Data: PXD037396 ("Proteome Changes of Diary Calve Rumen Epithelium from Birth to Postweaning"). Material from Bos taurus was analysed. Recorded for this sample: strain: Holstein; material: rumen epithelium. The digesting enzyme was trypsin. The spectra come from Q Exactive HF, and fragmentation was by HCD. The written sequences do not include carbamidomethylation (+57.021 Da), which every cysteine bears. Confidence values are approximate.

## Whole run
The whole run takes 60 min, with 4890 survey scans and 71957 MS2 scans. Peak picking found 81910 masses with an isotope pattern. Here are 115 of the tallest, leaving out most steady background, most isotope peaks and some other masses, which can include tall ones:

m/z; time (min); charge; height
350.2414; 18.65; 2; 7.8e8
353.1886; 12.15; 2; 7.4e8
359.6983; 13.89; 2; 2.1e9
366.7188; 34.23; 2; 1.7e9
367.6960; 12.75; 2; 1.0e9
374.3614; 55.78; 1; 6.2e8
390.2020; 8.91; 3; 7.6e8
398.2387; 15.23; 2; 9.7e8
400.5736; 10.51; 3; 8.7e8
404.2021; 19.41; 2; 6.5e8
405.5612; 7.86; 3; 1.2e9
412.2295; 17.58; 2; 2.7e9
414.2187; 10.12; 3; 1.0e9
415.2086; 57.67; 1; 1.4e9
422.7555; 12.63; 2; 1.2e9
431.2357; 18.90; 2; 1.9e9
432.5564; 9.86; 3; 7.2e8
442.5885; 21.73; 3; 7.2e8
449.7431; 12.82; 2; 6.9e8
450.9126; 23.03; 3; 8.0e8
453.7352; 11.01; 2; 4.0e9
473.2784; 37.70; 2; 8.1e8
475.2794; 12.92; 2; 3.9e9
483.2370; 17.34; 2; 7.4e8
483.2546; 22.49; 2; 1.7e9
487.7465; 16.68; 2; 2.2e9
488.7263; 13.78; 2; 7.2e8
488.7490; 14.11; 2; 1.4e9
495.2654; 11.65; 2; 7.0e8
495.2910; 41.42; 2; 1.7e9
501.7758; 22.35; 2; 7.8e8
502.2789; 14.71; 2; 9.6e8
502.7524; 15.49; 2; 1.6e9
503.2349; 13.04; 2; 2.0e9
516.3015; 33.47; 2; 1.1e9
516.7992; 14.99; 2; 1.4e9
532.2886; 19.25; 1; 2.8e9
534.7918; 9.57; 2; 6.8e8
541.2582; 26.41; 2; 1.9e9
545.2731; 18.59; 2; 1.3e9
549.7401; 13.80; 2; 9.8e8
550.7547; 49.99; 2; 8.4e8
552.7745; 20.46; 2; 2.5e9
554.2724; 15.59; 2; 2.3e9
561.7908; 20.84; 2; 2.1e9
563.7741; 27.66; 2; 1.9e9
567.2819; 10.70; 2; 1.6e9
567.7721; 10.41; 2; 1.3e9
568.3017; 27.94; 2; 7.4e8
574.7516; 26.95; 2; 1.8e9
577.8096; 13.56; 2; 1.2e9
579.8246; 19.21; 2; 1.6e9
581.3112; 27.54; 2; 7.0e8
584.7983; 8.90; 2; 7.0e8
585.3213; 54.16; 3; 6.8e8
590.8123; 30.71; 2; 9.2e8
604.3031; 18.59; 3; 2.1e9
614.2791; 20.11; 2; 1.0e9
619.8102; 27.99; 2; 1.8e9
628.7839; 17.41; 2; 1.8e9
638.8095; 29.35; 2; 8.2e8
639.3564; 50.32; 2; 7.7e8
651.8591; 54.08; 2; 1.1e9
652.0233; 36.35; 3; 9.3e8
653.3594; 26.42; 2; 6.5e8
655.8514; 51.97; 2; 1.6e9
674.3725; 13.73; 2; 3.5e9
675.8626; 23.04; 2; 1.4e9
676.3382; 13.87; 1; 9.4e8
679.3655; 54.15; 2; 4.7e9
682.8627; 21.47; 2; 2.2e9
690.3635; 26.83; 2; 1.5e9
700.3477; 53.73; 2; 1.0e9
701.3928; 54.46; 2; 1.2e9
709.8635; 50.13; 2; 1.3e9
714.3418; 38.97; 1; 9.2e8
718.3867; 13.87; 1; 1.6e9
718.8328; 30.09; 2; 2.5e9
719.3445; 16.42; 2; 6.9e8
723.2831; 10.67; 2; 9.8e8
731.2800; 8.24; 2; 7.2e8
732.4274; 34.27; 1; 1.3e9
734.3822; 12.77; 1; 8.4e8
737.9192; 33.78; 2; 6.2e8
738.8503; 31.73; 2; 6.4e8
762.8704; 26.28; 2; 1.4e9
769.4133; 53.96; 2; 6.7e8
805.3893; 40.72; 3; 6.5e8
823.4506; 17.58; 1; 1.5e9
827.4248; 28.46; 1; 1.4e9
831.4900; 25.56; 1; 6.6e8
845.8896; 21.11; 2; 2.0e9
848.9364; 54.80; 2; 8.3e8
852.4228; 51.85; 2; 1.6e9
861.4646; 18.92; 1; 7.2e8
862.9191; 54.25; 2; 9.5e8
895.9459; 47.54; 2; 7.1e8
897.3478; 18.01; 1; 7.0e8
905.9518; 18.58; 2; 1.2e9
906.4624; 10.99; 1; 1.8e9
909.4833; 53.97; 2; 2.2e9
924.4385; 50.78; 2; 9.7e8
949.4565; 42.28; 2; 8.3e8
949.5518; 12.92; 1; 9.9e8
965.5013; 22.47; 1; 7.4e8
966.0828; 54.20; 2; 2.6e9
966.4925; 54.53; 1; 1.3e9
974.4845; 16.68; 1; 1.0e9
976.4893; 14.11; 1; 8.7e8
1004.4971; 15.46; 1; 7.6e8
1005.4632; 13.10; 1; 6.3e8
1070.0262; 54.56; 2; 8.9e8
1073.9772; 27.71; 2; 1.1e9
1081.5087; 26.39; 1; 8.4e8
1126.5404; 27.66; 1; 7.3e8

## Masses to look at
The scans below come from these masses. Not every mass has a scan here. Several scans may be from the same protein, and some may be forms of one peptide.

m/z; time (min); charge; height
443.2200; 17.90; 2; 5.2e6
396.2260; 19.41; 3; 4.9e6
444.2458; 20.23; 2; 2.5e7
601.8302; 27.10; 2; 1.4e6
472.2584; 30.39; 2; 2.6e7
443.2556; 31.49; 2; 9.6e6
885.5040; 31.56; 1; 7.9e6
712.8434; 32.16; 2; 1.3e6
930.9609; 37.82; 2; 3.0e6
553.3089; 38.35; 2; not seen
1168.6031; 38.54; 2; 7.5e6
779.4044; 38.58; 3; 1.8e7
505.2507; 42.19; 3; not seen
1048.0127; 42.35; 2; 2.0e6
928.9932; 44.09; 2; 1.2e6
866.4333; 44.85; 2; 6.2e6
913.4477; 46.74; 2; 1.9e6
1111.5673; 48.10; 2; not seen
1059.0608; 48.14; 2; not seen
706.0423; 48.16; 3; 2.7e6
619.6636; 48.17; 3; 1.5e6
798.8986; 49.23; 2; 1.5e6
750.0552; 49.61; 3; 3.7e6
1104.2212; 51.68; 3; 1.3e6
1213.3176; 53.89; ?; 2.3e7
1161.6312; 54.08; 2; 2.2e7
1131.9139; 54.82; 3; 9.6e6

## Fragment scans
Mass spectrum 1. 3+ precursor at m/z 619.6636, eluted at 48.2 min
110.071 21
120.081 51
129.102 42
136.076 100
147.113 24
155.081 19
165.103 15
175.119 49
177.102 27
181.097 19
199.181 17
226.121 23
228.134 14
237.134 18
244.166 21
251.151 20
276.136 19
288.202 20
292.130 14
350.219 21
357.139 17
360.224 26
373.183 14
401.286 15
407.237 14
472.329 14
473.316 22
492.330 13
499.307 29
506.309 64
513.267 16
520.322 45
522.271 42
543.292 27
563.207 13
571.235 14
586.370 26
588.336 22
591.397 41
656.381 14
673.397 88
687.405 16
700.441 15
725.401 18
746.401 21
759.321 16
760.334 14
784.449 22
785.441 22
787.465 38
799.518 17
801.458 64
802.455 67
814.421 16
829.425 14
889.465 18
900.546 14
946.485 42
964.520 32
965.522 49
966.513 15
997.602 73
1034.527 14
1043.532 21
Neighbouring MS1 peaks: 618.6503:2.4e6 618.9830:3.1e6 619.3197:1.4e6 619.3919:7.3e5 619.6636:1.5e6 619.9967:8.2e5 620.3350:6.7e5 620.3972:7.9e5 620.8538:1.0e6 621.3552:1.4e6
Top hit: LPQFGISAPGSDVDINVK
Probability: 99%
Protein: AHNAK nucleoprotein (AHNAK, A0A3Q1NE82)
Explained peaks: 147.113 (y(1) +K), 360.224 (y(3) +NV), 473.316 (y(4) +I), 588.336 (y(5) +D), 687.405 (y(6) +V), 889.465 (y(8) +SD), 946.485 (y(9) +G), 1043.532 (y(10) +P), 522.271 (y(10)^2), 543.292 (b(5)), 656.381 (b(6) +I), 129.102 (y(1)-H2O), 513.267 (y(10)-H2O^2), 725.401 (b(7)-H2O), 226.121 (int APG), 357.139 (int PGSD), 571.235 (int PGSDVD), 120.081 (imm(F))

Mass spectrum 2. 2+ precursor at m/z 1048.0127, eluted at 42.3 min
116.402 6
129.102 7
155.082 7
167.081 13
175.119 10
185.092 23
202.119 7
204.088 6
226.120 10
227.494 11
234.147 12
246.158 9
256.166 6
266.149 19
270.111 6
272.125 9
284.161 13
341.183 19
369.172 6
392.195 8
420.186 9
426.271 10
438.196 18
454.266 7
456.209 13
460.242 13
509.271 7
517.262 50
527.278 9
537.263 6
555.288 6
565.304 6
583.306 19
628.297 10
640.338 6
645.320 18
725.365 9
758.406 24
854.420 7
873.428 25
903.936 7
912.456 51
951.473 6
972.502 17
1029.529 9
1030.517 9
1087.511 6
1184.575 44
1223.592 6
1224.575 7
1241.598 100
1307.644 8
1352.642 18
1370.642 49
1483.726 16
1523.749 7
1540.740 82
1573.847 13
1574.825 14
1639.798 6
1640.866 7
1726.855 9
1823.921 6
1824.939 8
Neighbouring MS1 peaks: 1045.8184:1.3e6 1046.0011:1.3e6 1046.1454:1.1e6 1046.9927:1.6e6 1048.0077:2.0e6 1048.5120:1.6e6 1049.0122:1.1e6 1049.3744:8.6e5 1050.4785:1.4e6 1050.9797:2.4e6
Top hit: GDVPSVGLEGPDVDLQGPESK
Probability: 99%
Protein: AHNAK nucleoprotein (AHNAK, A0A3Q1NE82)
Explained peaks: 234.147 (y(2) +SK), 460.242 (y(4) +PE), 517.262 (y(5) +G), 645.320 (y(6) +Q), 758.406 (y(7) +L), 873.428 (y(8) +D), 972.502 (y(9) +V), 1087.511 (y(10) +D), 1184.575 (y(11) +P), 1241.598 (y(12) +G), 1370.642 (y(13) +E), 1483.726 (y(14) +L), 1540.740 (y(15) +G), 1639.798 (y(16) +V), 1726.855 (y(17) +S), 1823.921 (y(18) +P), 912.456 (y(18)^2), 272.125 (b(3) +GDV), 369.172 (b(4) +P), 456.209 (b(5) +S), 555.288 (b(6) +V), 854.420 (b(9) +GLE), 129.102 (y(1)-H2O), 628.297 (y(6)-NH3), 1223.592 (y(12)-H2O), 1224.575 (y(12)-NH3), 1352.642 (y(13)-H2O), 1523.749 (y(15)-NH3), 903.936 (y(18)-NH3^2), 438.196 (b(5)-H2O), 537.263 (b(6)-H2O), 341.183 (a(4)), 527.278 (a(6)), 155.082 (int GP), 167.081 (int PS-H2O), 185.092 (int PS), 266.149 (int VPS-H2O), 270.111 (int GPD), 284.161 (int VPS), 454.266 (int PSVGL), 583.306 (int PSVGLE), 1824.939 (y(18) iso1)

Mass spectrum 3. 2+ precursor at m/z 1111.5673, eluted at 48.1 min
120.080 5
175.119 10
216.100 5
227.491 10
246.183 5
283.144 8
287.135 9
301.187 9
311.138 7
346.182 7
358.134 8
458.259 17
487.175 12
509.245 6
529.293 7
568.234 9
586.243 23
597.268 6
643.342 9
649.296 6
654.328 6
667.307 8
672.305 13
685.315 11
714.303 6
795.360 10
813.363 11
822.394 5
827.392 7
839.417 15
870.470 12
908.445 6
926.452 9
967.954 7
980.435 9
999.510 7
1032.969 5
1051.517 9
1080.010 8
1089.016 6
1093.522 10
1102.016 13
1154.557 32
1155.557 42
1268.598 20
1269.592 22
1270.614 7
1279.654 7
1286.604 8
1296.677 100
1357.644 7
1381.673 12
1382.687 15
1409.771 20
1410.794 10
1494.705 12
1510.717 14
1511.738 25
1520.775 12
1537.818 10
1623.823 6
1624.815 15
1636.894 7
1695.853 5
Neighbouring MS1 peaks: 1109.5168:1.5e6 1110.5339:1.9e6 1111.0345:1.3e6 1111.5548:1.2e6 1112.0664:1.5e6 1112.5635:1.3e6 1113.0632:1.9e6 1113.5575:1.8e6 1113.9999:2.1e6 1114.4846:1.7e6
Top hit: VDGGGAEVQLPSLEGGLNAPDVK
Probability: 90%
Protein: AHNAK nucleoprotein (AHNAK, A0A3Q1NE82)
Explained peaks: 246.183 (y(2) +VK), 458.259 (y(4) +PD), 529.293 (y(5) +A), 643.342 (y(6) +N), 870.470 (y(9) +GGL), 999.510 (y(10) +E), 1296.677 (y(13) +PSL), 1409.771 (y(14) +L), 1537.818 (y(15) +Q), 1636.894 (y(16) +V), 586.243 (b(7)), 685.315 (b(8) +V), 813.363 (b(9) +Q), 926.452 (b(10) +L), 1279.654 (y(13)-NH3), 1520.775 (y(15)-NH3), 311.138 (b(4)-H2O), 568.234 (b(7)-H2O), 667.307 (b(8)-H2O), 795.360 (b(9)-H2O), 908.445 (b(10)-H2O), 1093.522 (b(12)-NH3)
Further peaks fit a co-eluting peptide: FYSQAIELNPSNAIYYGNR, 2+, precursor 1110.54. Ions: 175.119 (y(1)), 346.182 (y(3)), 509.245 (y(4)), 597.268 (b(5)), 672.305 (y(5)), 1154.557 (y(10)), 1268.598 (y(11))

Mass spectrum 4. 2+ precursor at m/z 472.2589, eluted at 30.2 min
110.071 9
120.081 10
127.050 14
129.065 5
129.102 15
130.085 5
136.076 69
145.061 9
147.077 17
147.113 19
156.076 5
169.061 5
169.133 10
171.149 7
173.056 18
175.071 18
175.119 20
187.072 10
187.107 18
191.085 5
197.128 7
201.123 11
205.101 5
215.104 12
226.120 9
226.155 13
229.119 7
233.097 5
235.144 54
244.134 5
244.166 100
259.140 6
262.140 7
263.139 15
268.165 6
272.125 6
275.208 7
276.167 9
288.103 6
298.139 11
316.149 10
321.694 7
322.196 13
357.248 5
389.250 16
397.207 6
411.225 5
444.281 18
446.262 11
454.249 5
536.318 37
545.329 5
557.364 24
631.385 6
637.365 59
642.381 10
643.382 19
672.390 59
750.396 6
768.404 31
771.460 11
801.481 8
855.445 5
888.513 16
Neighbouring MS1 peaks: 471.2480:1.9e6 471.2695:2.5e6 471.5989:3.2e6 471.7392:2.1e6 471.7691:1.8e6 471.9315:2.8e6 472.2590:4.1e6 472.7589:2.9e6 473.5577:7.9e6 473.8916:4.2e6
Top hit: GDVDISLPK
Probability: 99%
Protein: AHNAK nucleoprotein (AHNAK, A0A3Q1NE82)
Explained peaks: 147.113 (y(1) +K), 244.166 (y(2) +P), 357.248 (y(3) +L), 444.281 (y(4) +S), 557.364 (y(5) +I), 672.390 (y(6) +D), 771.460 (y(7) +V), 173.056 (b(2) +GD), 272.125 (b(3) +V), 129.102 (y(1)-H2O), 130.085 (y(1)-NH3), 226.155 (y(2)-H2O), 145.061 (a(2)), 298.139 (int DIS-H2O), 316.149 (int DIS)
Further peaks fit a co-eluting peptide: SSMTFLTR, 2+, precursor 471.74. Ions: 175.071 (b(2)), 175.119 (y(1)), 276.167 (y(2)), 389.250 (y(3)), 536.318 (y(4)), 637.365 (y(5)), 768.404 (y(6))

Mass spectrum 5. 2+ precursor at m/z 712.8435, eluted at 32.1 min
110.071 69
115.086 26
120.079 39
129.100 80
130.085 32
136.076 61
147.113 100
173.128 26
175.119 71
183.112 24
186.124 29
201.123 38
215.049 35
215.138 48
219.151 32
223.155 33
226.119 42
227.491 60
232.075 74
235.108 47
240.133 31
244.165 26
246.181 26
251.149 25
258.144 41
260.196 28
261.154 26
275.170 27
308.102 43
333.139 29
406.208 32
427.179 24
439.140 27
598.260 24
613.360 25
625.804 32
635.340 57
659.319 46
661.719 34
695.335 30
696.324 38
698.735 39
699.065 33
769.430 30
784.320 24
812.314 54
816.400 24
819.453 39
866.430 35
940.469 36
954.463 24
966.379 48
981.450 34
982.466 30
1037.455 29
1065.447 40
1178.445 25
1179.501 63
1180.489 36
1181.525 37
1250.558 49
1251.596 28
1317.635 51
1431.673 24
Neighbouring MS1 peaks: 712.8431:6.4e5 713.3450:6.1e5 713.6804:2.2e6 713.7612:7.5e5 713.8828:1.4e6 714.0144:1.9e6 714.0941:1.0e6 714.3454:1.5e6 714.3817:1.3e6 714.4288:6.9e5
Top hit: SSGCDVALPGVNVK and a sodium ion in place of a proton (+21.982 Da), position not fixed by the fragments
Probability: 40%
Protein: AHNAK nucleoprotein (AHNAK, A0A3Q1NE82), if the peptide is right
Explained peaks: 147.113 (y(1) +K), 246.181 (y(2) +V), 613.360 (y(6)), 625.804 (y(12)^2), 812.314 (b(8)), 966.379 (b(10) +PG), 1065.447 (b(11) +V), 1179.501 (b(12) +N), 129.100 (y(1)-H2O), 130.085 (y(1)-NH3), 784.320 (a(8)), 1037.455 (a(11))

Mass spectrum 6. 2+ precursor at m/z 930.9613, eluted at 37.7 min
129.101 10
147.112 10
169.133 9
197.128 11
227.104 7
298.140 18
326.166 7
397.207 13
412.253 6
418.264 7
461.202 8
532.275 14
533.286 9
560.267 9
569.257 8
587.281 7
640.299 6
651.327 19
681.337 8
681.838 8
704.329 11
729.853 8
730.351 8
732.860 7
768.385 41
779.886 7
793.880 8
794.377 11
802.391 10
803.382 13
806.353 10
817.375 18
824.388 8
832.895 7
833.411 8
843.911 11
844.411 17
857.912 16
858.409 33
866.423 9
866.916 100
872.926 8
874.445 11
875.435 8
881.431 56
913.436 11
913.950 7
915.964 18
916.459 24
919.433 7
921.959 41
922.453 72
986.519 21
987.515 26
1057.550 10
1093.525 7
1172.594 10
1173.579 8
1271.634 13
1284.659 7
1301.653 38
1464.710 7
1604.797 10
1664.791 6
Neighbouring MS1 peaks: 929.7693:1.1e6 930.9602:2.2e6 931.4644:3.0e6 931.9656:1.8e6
Top hit: KQ(+0.98)GFDLNAPGGEIDASLK
Probability: 20%
Other possibilities: KQGFDLN(+0.98)APGGEIDASLK (prob. 10%)
Protein: AHNAK nucleoprotein (AHNAK, A0A3Q1NE82), if the peptide is right
Explained peaks (top candidate): 147.112 (y(1) +K), 418.264 (y(4) +ASL), 533.286 (y(5) +D), 986.519 (y(10)), 1057.550 (y(11) +A), 1284.659 (y(13) +LN), 802.391 (y(16)^2 +GFD), 866.916 (y(17)^2 +Q(+0.98)), 875.435 (b(8)), 857.912 (b(17)^2), 129.101 (y(1)-H2O), 793.880 (y(16)-NH3^2), 298.140 (b(3)-NH3), 858.409 (b(8)-NH3), 921.959 (parent-H2O^2), 922.453 (parent-NH3^2), 569.257 (int PGGEID), 794.377 (y(16)-NH3^2 iso1), 987.515 (y(10) iso1)

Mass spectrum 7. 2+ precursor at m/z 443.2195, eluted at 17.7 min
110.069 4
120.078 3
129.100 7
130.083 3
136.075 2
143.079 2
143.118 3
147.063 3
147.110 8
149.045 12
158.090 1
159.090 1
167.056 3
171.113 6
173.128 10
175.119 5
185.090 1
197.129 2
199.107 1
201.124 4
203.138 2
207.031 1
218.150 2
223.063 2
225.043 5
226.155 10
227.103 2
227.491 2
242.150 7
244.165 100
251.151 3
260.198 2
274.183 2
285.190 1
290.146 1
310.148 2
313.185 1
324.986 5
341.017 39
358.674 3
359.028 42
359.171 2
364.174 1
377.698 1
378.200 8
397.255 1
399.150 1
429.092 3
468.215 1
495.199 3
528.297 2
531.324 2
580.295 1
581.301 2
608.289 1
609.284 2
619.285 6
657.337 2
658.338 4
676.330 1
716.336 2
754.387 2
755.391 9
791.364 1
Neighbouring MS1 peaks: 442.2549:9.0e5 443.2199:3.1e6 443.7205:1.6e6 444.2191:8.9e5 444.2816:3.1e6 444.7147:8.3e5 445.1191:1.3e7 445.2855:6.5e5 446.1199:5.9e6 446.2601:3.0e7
Top hit: MPEMHLK
Probability: 90%
Protein: AHNAK nucleoprotein (AHNAK, A0A3Q1NE82)
Explained peaks: 147.110 (y(1) +K), 260.198 (y(2) +L), 397.255 (y(3) +H), 528.297 (y(4) +M), 657.337 (y(5) +E), 754.387 (y(6) +P), 377.698 (y(6)^2), 110.069 (imm(H))

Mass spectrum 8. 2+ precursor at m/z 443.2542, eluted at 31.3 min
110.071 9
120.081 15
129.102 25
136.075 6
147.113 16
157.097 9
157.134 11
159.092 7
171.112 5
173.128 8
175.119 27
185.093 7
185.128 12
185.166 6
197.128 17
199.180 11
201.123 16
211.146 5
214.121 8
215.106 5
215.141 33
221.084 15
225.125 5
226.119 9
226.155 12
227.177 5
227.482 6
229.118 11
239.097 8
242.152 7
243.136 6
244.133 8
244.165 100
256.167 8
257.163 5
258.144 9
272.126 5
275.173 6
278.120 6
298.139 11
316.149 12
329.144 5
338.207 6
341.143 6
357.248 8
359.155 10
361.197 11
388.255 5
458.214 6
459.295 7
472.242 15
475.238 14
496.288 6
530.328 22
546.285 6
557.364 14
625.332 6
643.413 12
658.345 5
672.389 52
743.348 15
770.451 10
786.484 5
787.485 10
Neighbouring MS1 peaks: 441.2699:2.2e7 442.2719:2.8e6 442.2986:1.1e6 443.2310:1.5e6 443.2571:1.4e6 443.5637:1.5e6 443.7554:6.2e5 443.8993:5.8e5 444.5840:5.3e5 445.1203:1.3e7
Top hit: GGVDLSLPK
Probability: 99%
Protein: AHNAK nucleoprotein (AHNAK, A0A3Q1NE82)
Explained peaks: 147.113 (y(1) +K), 244.165 (y(2) +P), 357.248 (y(3) +L), 557.364 (y(5) +LS), 672.389 (y(6) +D), 214.121 (b(3) +GGV), 329.144 (b(4) +D), 129.102 (y(1)-H2O), 226.155 (y(2)-H2O), 272.126 (int GVD), 298.139 (int DLS-H2O), 316.149 (int DLS)

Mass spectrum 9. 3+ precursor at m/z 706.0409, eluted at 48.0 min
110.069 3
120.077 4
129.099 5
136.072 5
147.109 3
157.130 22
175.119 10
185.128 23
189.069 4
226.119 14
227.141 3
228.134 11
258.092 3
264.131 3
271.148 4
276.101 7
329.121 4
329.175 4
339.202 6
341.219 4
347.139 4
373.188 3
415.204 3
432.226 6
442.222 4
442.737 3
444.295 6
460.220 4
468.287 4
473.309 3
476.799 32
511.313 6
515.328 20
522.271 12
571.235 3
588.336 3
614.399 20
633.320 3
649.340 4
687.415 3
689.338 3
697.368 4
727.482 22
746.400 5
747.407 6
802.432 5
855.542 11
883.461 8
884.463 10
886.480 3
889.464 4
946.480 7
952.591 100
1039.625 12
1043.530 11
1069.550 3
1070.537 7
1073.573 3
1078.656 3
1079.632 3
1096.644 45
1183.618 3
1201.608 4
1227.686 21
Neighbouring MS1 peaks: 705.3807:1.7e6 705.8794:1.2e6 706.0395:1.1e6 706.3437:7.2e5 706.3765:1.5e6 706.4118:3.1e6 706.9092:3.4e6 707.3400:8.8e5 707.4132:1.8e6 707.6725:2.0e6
Relative to scan 1, the neutral mass is about 259.13 Da heavier. The peaks in common include scan 1's y(4), y(5), y(6), y(8), y(9), y(10) and y(10)^2. Shifted by that mass: scan 1's b(5) to 802.432 (b(7) here).
Top hit: MKLPQFGISAPGSDVDINVK
Probability: 90%
Protein: AHNAK nucleoprotein (AHNAK, A0A3Q1NE82)
Explained peaks: 473.309 (y(4)), 588.336 (y(5) +D), 687.415 (y(6) +V), 889.464 (y(8) +SD), 946.480 (y(9) +G), 1043.530 (y(10) +P), 522.271 (y(10)^2), 1201.608 (y(12) +SA), 802.432 (b(7)), 1073.573 (b(10) +ISA), 1183.618 (y(12)-H2O), 649.340 (b(13)-NH3^2)
Further peaks fit a co-eluting peptide: ALMGSPQLVAAVVR, 2+, precursor 706.41. Ions: 175.119 (y(1)), 185.128 (b(2)), 373.188 (b(4)), 444.295 (y(4)), 460.220 (b(5)), 515.328 (y(5)), 614.399 (y(6)), 727.482 (y(7)), 855.542 (y(8)), 952.591 (y(9)), 1039.625 (y(10)), 1096.644 (y(11)), 1227.686 (y(12))

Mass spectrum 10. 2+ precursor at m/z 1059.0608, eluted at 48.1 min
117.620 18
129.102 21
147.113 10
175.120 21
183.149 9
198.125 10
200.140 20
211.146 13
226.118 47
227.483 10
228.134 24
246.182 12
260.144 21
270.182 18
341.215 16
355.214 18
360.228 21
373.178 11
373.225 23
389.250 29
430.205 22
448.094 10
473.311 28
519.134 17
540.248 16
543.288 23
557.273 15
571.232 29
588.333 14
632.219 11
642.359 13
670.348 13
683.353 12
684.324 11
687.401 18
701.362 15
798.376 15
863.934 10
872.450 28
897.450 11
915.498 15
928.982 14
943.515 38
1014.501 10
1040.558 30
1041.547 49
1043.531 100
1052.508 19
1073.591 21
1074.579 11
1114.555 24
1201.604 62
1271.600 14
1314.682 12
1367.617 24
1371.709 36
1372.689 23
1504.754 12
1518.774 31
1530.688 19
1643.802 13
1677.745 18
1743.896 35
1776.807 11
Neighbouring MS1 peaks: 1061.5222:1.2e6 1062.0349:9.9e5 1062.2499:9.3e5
Top hit: MKLPQFGISAPGSDVDINVK as its M+1 isotope
Probability: 99%
Protein: AHNAK nucleoprotein (AHNAK, A0A3Q1NE82)
Explained peaks: 147.113 (y(1) +K), 246.182 (y(2) +V), 360.228 (y(3) +N), 473.311 (y(4) +I), 588.333 (y(5) +D), 687.401 (y(6) +V), 1043.531 (y(10)), 1114.555 (y(11) +A), 1201.604 (y(12) +S), 1371.709 (y(14) +GI), 1518.774 (y(15) +F), 1743.896 (y(17) +PQ), 872.450 (y(17)^2), 928.982 (y(18)^2 +L), 260.144 (b(2) +MK), 373.225 (b(3) +L), 915.498 (b(8)), 1073.591 (b(10) +SA), 1314.682 (b(13) +PGS), 1643.802 (b(16) +DVD), 129.102 (y(1)-H2O), 863.934 (y(17)-NH3^2), 355.214 (b(3)-H2O), 198.125 (int PQ-CO), 200.140 (int IN-CO), 226.118 (int PQ), 228.134 (int IN), 430.205 (int PQFG), 543.288 (int PQFGI), 571.232 (int PGSDVD)

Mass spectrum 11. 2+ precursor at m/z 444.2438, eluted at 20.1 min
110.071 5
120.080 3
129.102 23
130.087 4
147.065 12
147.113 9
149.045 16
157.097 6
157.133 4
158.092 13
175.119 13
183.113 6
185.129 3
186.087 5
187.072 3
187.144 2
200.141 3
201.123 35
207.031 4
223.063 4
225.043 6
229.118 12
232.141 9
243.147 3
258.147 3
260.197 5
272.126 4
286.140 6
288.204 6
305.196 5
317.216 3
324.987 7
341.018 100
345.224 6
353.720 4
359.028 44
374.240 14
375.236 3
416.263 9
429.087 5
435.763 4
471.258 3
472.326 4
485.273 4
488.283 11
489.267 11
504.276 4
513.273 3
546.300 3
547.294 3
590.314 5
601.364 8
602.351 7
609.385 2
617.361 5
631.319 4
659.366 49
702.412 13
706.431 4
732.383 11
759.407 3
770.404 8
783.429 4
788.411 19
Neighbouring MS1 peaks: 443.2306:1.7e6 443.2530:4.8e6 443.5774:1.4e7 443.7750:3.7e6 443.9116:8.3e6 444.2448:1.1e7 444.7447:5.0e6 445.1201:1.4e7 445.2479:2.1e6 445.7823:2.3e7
Top hit: VEGLDGGLK
Probability: 99%
Protein: AHNAK nucleoprotein (AHNAK, A0A3Q1NE82)
Explained peaks: 147.113 (y(1) +K), 260.197 (y(2) +L), 317.216 (y(3) +G), 374.240 (y(4) +G), 489.267 (y(5) +D), 602.351 (y(6) +L), 659.366 (y(7) +G), 788.411 (y(8) +E), 229.118 (b(2) +VE), 286.140 (b(3) +G), 129.102 (y(1)-H2O), 130.087 (y(1)-NH3), 471.258 (y(5)-H2O), 770.404 (y(8)-H2O), 201.123 (a(2)), 258.147 (a(3))

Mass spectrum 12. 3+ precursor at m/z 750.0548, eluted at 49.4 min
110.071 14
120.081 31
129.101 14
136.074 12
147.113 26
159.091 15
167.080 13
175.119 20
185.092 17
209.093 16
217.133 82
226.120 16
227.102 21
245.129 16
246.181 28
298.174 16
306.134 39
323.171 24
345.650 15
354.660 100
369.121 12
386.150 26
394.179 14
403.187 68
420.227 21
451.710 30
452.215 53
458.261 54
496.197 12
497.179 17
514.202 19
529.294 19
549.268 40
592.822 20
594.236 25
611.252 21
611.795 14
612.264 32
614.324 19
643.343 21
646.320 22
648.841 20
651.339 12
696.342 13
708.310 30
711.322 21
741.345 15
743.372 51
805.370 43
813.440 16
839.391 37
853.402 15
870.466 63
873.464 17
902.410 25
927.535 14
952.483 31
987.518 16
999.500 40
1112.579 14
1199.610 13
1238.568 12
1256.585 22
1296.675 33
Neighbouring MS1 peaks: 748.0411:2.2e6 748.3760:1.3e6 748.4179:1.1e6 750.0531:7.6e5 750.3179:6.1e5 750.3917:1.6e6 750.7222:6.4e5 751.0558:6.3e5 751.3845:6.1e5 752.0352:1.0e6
Relative to scan 3, the neutral mass is about 26.02 Da heavier. Shared peaks include scan 3's y(2), y(4), y(5), y(6), y(9), y(10) and y(13). Moved by the same mass: scan 3's b(7) to 612.264, b(8) to 711.322, b(9) to 839.391, b(10) to 952.483.
Top hit: (+26.02)-VDGGGAEVQLPSLEGGLNAPDVK
Probability: 60%
Protein: AHNAK nucleoprotein (AHNAK, A0A3Q1NE82), if the peptide is right
Explained peaks: 147.113 (y(1) +K), 246.181 (y(2) +V), 458.261 (y(4) +PD), 529.294 (y(5) +A), 643.343 (y(6) +N), 813.440 (y(8) +GL), 870.466 (y(9) +G), 999.500 (y(10) +E), 1112.579 (y(11) +L), 1199.610 (y(12) +S), 1296.675 (y(13) +P), 648.841 (y(13)^2), 612.264 (b(7)), 711.322 (b(8) +V), 839.391 (b(9) +Q), 952.483 (b(10) +L), 129.101 (y(1)-H2O), 394.179 (b(5)-H2O), 298.174 (int LPS)

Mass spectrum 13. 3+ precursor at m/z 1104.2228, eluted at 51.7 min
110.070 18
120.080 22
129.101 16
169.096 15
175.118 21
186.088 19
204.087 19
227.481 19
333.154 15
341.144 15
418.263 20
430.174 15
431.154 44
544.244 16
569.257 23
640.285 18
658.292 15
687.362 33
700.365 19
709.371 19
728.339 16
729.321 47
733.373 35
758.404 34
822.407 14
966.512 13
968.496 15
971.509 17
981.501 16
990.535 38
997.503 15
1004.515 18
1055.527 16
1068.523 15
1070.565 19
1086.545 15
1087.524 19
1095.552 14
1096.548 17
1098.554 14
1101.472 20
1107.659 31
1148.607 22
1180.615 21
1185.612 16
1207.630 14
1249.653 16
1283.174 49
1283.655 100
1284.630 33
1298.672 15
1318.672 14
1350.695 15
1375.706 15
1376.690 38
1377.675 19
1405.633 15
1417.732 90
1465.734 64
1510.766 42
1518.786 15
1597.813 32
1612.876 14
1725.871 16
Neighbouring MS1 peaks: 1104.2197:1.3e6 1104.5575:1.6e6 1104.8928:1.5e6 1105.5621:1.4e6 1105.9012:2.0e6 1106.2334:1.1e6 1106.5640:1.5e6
Top hit: QGFDLNAPGGEIDASLKSPDIDVNVAGPDASLK
Probability: 90%
Protein: AHNAK nucleoprotein (AHNAK, A0A3Q1NE82)
Explained peaks: 418.263 (y(4)), 687.362 (y(7) +GPD), 758.404 (y(8) +A), 971.509 (y(10) +NV), 1070.565 (y(11) +V), 1185.612 (y(12) +D), 1298.672 (y(13) +I), 1510.766 (y(15) +PD), 1597.813 (y(16) +S), 1725.871 (y(17) +K), 1283.174 (y(26)^2), 1318.672 (y(27)^2 +A), 1375.706 (y(28)^2 +N), 186.088 (b(2) +QG), 333.154 (b(3) +F), 129.101 (y(1)-H2O), 990.535 (y(20)-NH3^2), 430.174 (b(4)-H2O), 431.154 (b(4)-NH3), 544.244 (b(5)-NH3), 658.292 (b(6)-NH3), 728.339 (b(7)-H2O), 729.321 (b(7)-NH3), 1098.554 (parent-NH3^3), 341.144 (int PGGE), 569.257 (int PGGEID), 120.080 (imm(F))

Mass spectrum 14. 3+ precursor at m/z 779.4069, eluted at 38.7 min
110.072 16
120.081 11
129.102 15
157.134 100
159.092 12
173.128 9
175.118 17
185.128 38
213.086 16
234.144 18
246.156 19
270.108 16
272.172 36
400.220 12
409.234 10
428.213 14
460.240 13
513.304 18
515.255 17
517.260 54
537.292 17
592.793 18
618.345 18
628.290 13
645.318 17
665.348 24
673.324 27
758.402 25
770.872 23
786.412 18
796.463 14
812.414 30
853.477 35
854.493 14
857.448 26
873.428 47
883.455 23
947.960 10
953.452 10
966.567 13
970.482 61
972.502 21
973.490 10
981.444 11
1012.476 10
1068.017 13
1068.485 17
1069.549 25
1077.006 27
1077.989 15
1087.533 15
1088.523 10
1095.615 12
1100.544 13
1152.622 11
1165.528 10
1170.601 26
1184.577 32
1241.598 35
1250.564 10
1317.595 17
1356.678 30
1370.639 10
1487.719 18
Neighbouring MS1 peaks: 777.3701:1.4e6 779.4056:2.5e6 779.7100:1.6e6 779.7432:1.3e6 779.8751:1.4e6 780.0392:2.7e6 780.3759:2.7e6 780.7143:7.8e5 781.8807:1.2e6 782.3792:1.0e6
Compared with scan 2, the neutral mass is about 241.19 Da heavier. The peaks in common include scan 2's y(6), y(7), y(8), y(9), y(10), y(11), y(12) and y(13). Moved by the same mass: that scan's b(3) to 513.304 (b(5) here), b(6) to 796.463 (b(8) here), b(9) to 1095.615 (b(11) here).
Top hit: IKGDVPSVGLEGPDVDLQGPESK
Probability: 99%
Protein: AHNAK nucleoprotein (AHNAK, A0A3Q1NE82)
Explained peaks: 234.144 (y(2) +SK), 460.240 (y(4) +PE), 517.260 (y(5) +G), 645.318 (y(6) +Q), 758.402 (y(7) +L), 873.428 (y(8) +D), 972.502 (y(9) +V), 1087.533 (y(10) +D), 1184.577 (y(11) +P), 592.793 (y(11)^2), 1241.598 (y(12) +G), 1370.639 (y(13) +E), 770.872 (y(15)^2 +GL), 513.304 (b(5)), 796.463 (b(8) +PSV), 853.477 (b(9) +G), 966.567 (b(10) +L), 1095.615 (b(11) +E), 1152.622 (b(12) +G), 129.102 (y(1)-H2O), 628.290 (y(6)-NH3), 428.213 (y(8)-H2O^2), 270.108 (int GPD), 400.220 (int KGDV)

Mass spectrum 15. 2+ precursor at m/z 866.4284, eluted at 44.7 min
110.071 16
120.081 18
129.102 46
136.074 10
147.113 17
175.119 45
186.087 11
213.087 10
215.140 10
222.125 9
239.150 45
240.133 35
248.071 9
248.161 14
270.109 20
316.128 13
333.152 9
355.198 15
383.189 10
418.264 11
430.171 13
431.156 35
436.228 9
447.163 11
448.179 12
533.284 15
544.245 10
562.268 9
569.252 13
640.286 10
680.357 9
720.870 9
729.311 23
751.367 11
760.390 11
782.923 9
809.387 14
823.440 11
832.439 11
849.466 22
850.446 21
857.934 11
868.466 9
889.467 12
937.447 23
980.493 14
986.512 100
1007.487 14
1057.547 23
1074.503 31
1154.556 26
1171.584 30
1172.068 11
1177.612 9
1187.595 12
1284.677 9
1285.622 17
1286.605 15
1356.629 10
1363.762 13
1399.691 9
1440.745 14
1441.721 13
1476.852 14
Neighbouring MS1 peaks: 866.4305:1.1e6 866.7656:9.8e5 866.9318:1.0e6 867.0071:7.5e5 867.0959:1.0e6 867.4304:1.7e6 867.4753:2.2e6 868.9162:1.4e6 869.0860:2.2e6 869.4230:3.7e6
Compared with scan 13, the neutral mass is about 1578.80 Da lighter. Recurring here: that scan's b(2), b(3) and y(4).
Top hit: QGFDLNAPGGEIDASLK
Probability: 99%
Protein: AHNAK nucleoprotein (AHNAK, A0A3Q1NE82)
Explained peaks: 147.113 (y(1) +K), 418.264 (y(4) +ASL), 533.284 (y(5) +D), 832.439 (y(8) +GEI), 889.467 (y(9) +G), 986.512 (y(10) +P), 1057.547 (y(11) +A), 1171.584 (y(12) +N), 1284.677 (y(13) +L), 1399.691 (y(14) +D), 186.087 (b(2) +QG), 333.152 (b(3) +F), 448.179 (b(4) +D), 129.102 (y(1)-H2O), 436.228 (y(9)-H2O^2), 1154.556 (y(12)-NH3), 316.128 (b(3)-NH3), 430.171 (b(4)-H2O), 431.156 (b(4)-NH3), 544.245 (b(5)-NH3), 729.311 (b(7)-NH3), 857.934 (parent-NH3^2), 569.252 (int PGGEID), 120.081 (imm(F))

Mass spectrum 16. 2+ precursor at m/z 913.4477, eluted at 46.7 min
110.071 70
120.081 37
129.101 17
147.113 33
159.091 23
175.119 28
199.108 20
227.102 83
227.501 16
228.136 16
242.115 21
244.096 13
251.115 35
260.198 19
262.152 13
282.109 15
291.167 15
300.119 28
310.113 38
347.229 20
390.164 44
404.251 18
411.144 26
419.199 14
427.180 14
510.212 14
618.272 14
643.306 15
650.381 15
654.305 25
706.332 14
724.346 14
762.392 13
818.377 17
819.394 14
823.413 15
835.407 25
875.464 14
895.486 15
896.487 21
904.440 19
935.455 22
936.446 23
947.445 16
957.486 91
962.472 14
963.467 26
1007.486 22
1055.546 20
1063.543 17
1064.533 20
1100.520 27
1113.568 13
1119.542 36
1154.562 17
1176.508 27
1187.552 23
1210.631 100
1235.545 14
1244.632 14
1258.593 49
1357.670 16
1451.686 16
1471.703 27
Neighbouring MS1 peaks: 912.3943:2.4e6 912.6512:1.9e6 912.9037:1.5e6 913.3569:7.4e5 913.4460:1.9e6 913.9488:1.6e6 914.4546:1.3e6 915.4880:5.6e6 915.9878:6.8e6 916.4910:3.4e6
Top hit: GPSLNVASPESDFGVSLK plus a sodium ion in place of a proton (+21.982 Da), site not determined
Probability: 90%
Protein: AHNAK nucleoprotein (AHNAK, A0A3Q1NE82)
Explained peaks: 147.113 (y(1) +K), 260.198 (y(2) +L), 347.229 (y(3) +S), 650.381 (y(6) +FGV), 1100.520 (y(10)), 1187.552 (y(11) +S), 1258.593 (y(12) +A), 1357.670 (y(13) +V), 1471.703 (y(14) +N), 242.115 (b(3) +GPS), 1176.508 (b(12)), 129.101 (y(1)-H2O), 835.407 (y(8)-NH3), 904.440 (parent-H2O^2), 120.081 (imm(F))

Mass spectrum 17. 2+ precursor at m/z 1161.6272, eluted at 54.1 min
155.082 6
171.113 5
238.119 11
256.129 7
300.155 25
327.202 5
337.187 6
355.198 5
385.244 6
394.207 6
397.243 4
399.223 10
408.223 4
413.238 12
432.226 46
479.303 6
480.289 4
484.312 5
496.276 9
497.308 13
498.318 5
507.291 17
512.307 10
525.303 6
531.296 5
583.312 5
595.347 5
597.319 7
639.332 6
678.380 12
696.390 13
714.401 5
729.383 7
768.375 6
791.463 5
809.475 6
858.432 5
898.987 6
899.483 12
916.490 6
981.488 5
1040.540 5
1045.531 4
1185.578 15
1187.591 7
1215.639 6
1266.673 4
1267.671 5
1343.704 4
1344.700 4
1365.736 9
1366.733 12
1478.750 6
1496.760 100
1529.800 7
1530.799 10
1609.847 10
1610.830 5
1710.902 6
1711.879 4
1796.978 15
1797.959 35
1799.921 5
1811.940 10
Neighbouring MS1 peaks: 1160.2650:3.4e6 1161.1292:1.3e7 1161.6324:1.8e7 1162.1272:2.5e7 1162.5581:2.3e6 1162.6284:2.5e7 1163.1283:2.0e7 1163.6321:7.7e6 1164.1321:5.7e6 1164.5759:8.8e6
Top hit: GPTVGLPGISVQGLEGSLQVPGMK as its M+1 isotope
Probability: 85%
Protein: AHNAK nucleoprotein (AHNAK, A0A3Q1NE82)
Explained peaks: 432.226 (y(4)), 531.296 (y(5) +V), 916.490 (y(9)), 1045.531 (y(10) +E), 1215.639 (y(12) +GL), 1343.704 (y(13) +Q), 1529.800 (y(15) +SV), 898.987 (y(18)^2 +PGI), 155.082 (b(2) +GP), 256.129 (b(3) +T), 355.198 (b(4) +V), 525.303 (b(6) +GL), 238.119 (b(3)-H2O), 337.187 (b(4)-H2O), 394.207 (b(5)-H2O), 507.291 (b(6)-H2O), 327.202 (a(4)), 497.308 (a(6)), 300.155 (int GLE), 899.483 (y(18)^2 iso1), 1344.700 (y(13) iso1), 1530.799 (y(15) iso1)

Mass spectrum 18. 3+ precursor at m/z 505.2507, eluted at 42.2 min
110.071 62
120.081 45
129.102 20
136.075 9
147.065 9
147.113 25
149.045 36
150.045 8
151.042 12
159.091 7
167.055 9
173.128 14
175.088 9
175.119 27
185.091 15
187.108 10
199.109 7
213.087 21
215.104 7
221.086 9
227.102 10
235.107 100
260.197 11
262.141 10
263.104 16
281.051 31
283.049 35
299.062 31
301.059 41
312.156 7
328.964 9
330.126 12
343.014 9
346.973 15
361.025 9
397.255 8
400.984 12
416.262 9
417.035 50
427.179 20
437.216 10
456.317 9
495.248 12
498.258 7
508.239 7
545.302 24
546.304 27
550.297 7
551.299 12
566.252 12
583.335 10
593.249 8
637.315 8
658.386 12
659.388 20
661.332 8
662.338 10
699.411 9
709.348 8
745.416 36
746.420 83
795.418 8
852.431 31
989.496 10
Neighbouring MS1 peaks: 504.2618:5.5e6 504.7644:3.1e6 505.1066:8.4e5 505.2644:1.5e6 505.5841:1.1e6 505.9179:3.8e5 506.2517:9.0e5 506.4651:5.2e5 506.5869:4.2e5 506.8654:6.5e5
Top hit: PDVNVHGPDWHLK
Probability: 90%
Protein: AHNAK nucleoprotein (AHNAK, A0A3Q1NE82)
Explained peaks: 147.113 (y(1) +K), 260.197 (y(2) +L), 397.255 (y(3) +H), 583.335 (y(4) +W), 795.418 (y(6) +PD), 852.431 (y(7) +G), 989.496 (y(8) +H), 495.248 (y(8)^2), 213.087 (b(2) +PD), 312.156 (b(3) +V), 129.102 (y(1)-H2O), 508.239 (b(5)-NH3), 185.091 (a(2)), 110.071 (imm(H)), 159.091 (imm(W))

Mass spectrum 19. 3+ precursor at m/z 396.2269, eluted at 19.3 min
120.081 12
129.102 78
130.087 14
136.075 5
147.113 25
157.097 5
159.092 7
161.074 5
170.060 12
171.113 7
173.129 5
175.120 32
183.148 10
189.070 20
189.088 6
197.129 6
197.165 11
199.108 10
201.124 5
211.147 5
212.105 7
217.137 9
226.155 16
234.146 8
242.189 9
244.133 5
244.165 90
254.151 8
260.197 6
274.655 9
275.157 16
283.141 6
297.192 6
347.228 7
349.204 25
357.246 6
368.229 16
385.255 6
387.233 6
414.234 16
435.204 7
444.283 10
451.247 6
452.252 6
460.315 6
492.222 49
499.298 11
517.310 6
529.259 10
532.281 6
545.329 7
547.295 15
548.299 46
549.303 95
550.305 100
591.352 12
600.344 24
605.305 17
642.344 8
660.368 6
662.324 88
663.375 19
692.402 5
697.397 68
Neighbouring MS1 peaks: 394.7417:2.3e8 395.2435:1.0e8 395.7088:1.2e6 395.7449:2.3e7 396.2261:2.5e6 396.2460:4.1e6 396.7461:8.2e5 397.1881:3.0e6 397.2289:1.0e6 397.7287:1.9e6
Top hit: IKGDLDTSIPK
Probability: 99%
Protein: AHNAK nucleoprotein (AHNAK, A0A3Q1NE82)
Explained peaks: 147.113 (y(1) +K), 244.165 (y(2) +P), 357.246 (y(3) +I), 444.283 (y(4) +S), 545.329 (y(5) +T), 242.189 (b(2) +IK), 414.234 (b(4) +GD), 642.344 (b(6) +LD), 129.102 (y(1)-H2O), 130.087 (y(1)-NH3), 226.155 (y(2)-H2O), 199.108 (b(4)-NH3^2)

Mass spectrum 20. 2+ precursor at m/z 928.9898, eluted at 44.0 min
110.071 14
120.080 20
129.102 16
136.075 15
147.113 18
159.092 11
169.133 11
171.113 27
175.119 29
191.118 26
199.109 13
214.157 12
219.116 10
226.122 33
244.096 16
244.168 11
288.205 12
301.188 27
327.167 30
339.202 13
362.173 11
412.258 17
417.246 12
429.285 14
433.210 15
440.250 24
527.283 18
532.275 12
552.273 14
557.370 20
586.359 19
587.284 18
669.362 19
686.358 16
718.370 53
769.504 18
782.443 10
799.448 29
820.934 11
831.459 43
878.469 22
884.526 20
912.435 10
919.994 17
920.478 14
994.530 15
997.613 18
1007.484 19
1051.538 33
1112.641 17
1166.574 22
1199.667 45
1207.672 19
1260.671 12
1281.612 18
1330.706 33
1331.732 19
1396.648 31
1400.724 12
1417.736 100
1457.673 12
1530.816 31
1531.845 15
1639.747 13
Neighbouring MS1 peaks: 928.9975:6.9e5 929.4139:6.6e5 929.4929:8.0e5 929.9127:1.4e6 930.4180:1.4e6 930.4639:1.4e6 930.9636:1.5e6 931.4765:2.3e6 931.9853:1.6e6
Top hit: TPQISMSDIDLNLKGPK
Probability: 99%
Protein: AHNAK nucleoprotein (AHNAK, A0A3Q1NE82)
Explained peaks: 147.113 (y(1) +K), 244.168 (y(2) +P), 301.188 (y(3) +G), 429.285 (y(4) +K), 769.504 (y(7) +LNL), 884.526 (y(8) +D), 997.613 (y(9) +I), 1112.641 (y(10) +D), 1199.667 (y(11) +S), 1330.706 (y(12) +M), 1417.736 (y(13) +S), 1530.816 (y(14) +I), 878.469 (y(16)^2 +PQ), 199.109 (b(2) +TP), 327.167 (b(3) +Q), 440.250 (b(4) +I), 527.283 (b(5) +S), 129.102 (y(1)-H2O), 412.258 (y(4)-NH3), 1400.724 (y(13)-NH3), 820.934 (y(15)-H2O^2), 171.113 (a(2)), 919.994 (parent-H2O^2), 920.478 (parent-NH3^2), 339.202 (int PQI)
Further peaks fit a co-eluting peptide: AFDQDDDGYISVDELR, 2+, precursor 929.41. Ions: 175.119 (y(1)), 219.116 (b(2)), 288.205 (y(2)), 417.246 (y(3)), 532.275 (y(4)), 718.370 (y(6)), 831.459 (y(7)), 994.530 (y(8)), 1051.538 (y(9)), 1166.574 (y(10))

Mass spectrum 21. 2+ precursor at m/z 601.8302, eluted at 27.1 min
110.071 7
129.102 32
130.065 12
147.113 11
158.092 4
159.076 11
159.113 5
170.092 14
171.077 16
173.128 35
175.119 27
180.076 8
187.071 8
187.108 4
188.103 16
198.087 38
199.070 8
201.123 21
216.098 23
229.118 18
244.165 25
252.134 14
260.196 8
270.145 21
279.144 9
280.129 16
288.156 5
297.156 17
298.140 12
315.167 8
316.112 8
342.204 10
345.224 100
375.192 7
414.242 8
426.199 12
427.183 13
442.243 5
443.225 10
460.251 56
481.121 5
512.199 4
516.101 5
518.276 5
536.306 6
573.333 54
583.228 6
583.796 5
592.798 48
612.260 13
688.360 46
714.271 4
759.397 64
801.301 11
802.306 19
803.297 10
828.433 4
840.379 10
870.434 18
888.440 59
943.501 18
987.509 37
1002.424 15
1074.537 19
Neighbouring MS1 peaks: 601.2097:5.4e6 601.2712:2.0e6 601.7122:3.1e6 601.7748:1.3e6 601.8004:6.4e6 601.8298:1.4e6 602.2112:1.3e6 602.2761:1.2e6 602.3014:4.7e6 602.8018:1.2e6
Top hit: MKGDVDISLPK
Probability: 90%
Protein: AHNAK nucleoprotein (AHNAK, A0A3Q1NE82)
Explained peaks: 147.113 (y(1) +K), 244.165 (y(2) +P), 943.501 (y(9)), 536.306 (y(10)^2 +K), 129.102 (y(1)-H2O)

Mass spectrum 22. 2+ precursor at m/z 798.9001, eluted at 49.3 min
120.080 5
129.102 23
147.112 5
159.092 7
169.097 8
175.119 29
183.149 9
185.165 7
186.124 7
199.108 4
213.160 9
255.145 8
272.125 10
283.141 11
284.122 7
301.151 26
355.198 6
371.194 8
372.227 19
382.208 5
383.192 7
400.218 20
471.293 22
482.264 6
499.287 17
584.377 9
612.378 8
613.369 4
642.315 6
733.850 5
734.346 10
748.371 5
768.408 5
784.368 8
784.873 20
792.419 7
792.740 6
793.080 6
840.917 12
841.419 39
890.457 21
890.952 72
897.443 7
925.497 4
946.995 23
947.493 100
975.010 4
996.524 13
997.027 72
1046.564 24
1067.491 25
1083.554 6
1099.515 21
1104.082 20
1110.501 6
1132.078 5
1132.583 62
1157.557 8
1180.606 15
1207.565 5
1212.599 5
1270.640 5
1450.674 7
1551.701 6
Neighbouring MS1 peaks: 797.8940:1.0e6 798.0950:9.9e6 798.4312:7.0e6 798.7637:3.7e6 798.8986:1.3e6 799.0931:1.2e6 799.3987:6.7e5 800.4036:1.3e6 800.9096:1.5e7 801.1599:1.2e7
Top hit: TPQISMSDIDLNLK with a sodium ion in place of a proton (+21.982 Da) (unlocalised)
Probability: 40%
Protein: AHNAK nucleoprotein (AHNAK, A0A3Q1NE82), if the peptide is right
Explained peaks: 147.112 (y(1) +K), 1157.557 (y(10)), 1270.640 (y(11) +I), 748.371 (y(13)^2 +PQ), 199.108 (b(2) +TP), 1450.674 (b(13)), 129.102 (y(1)-H2O)

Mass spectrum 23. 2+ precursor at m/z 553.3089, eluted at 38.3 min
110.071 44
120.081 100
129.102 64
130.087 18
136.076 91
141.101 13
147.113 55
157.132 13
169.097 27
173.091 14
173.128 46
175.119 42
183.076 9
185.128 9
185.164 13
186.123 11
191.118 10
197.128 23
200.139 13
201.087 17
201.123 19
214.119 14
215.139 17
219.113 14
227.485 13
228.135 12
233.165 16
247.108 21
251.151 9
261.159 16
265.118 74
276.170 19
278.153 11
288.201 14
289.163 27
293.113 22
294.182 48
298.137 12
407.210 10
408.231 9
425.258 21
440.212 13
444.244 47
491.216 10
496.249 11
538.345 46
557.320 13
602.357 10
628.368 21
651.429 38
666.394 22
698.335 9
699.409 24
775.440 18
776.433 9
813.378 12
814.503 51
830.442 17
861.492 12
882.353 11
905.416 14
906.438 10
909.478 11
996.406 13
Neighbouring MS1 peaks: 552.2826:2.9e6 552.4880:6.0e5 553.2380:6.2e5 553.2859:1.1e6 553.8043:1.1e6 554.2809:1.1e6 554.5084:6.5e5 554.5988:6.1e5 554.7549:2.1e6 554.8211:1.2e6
Top hit: FKMPDINIK
Probability: 98%
Protein: AHNAK nucleoprotein (AHNAK, A0A3Q1NE82)
Explained peaks: 147.113 (y(1) +K), 602.357 (y(5)), 699.409 (y(6) +P), 830.442 (y(7) +M), 276.170 (b(2) +FK), 407.210 (b(3) +M), 129.102 (y(1)-H2O), 130.087 (y(1)-NH3), 120.081 (imm(F))

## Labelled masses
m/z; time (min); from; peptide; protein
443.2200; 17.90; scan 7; MPEMHLK; AHNAK
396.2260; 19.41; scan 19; IKGDLDTSIPK; AHNAK
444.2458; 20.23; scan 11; VEGLDGGLK; AHNAK
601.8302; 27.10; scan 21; MKGDVDISLPK; AHNAK
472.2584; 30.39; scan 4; GDVDISLPK; AHNAK
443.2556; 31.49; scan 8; GGVDLSLPK; AHNAK
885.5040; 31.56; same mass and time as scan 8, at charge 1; GGVDLSLPK; AHNAK
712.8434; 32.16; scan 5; SSGCDVALPGVNVK + a sodium ion in place of a proton (+21.982 Da) (site open) (only a guess); AHNAK, if the peptide is right
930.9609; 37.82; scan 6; KQ(+0.98)GFDLNAPGGEIDASLK (only a guess); AHNAK, if the peptide is right
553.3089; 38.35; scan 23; FKMPDINIK; AHNAK
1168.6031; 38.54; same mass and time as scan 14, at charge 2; IKGDVPSVGLEGPDVDLQGPESK; AHNAK
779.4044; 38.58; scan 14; IKGDVPSVGLEGPDVDLQGPESK; AHNAK
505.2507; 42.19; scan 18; PDVNVHGPDWHLK; AHNAK
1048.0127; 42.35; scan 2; GDVPSVGLEGPDVDLQGPESK; AHNAK
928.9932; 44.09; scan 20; TPQISMSDIDLNLKGPK; AHNAK
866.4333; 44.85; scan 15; QGFDLNAPGGEIDASLK; AHNAK
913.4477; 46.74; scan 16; GPSLNVASPESDFGVSLK, carrying a sodium ion in place of a proton (+21.982 Da) at an undetermined site; AHNAK
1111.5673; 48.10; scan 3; VDGGGAEVQLPSLEGGLNAPDVK; AHNAK
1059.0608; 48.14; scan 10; MKLPQFGISAPGSDVDINVK as its M+1 isotope; AHNAK
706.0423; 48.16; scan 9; MKLPQFGISAPGSDVDINVK; AHNAK
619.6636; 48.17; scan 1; LPQFGISAPGSDVDINVK; AHNAK
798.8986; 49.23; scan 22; TPQISMSDIDLNLK + a sodium ion in place of a proton (+21.982 Da) (site open) (only a guess); AHNAK, if the peptide is right
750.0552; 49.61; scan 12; (+26.02)-VDGGGAEVQLPSLEGGLNAPDVK (uncertain); AHNAK, if the peptide is right
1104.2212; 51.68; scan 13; QGFDLNAPGGEIDASLKSPDIDVNVAGPDASLK; AHNAK
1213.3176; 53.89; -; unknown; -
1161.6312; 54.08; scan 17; GPTVGLPGISVQGLEGSLQVPGMK as its M+1 isotope; AHNAK
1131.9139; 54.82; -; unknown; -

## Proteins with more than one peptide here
- Scans 1, 2, 3, 4, 7, 8, 9, 10, 11, 13, 14, 15, 16, 17, 18, 19, 20, 21 and 23: 18 peptides of AHNAK nucleoprotein (AHNAK, A0A3Q1NE82). These scans cover residues 3315-3323, 3327-3335, 3355-3363, 3605-3611, 3789-3801, 4141-4151, 4217-4225, 4258-4285, 4784-4816, 4952-4974, 4992-5014, 5148-5167, 5225-5248 and 5295-5312 of its 5640 residues. Scans 5, 6, 12 and 22 may belong here too.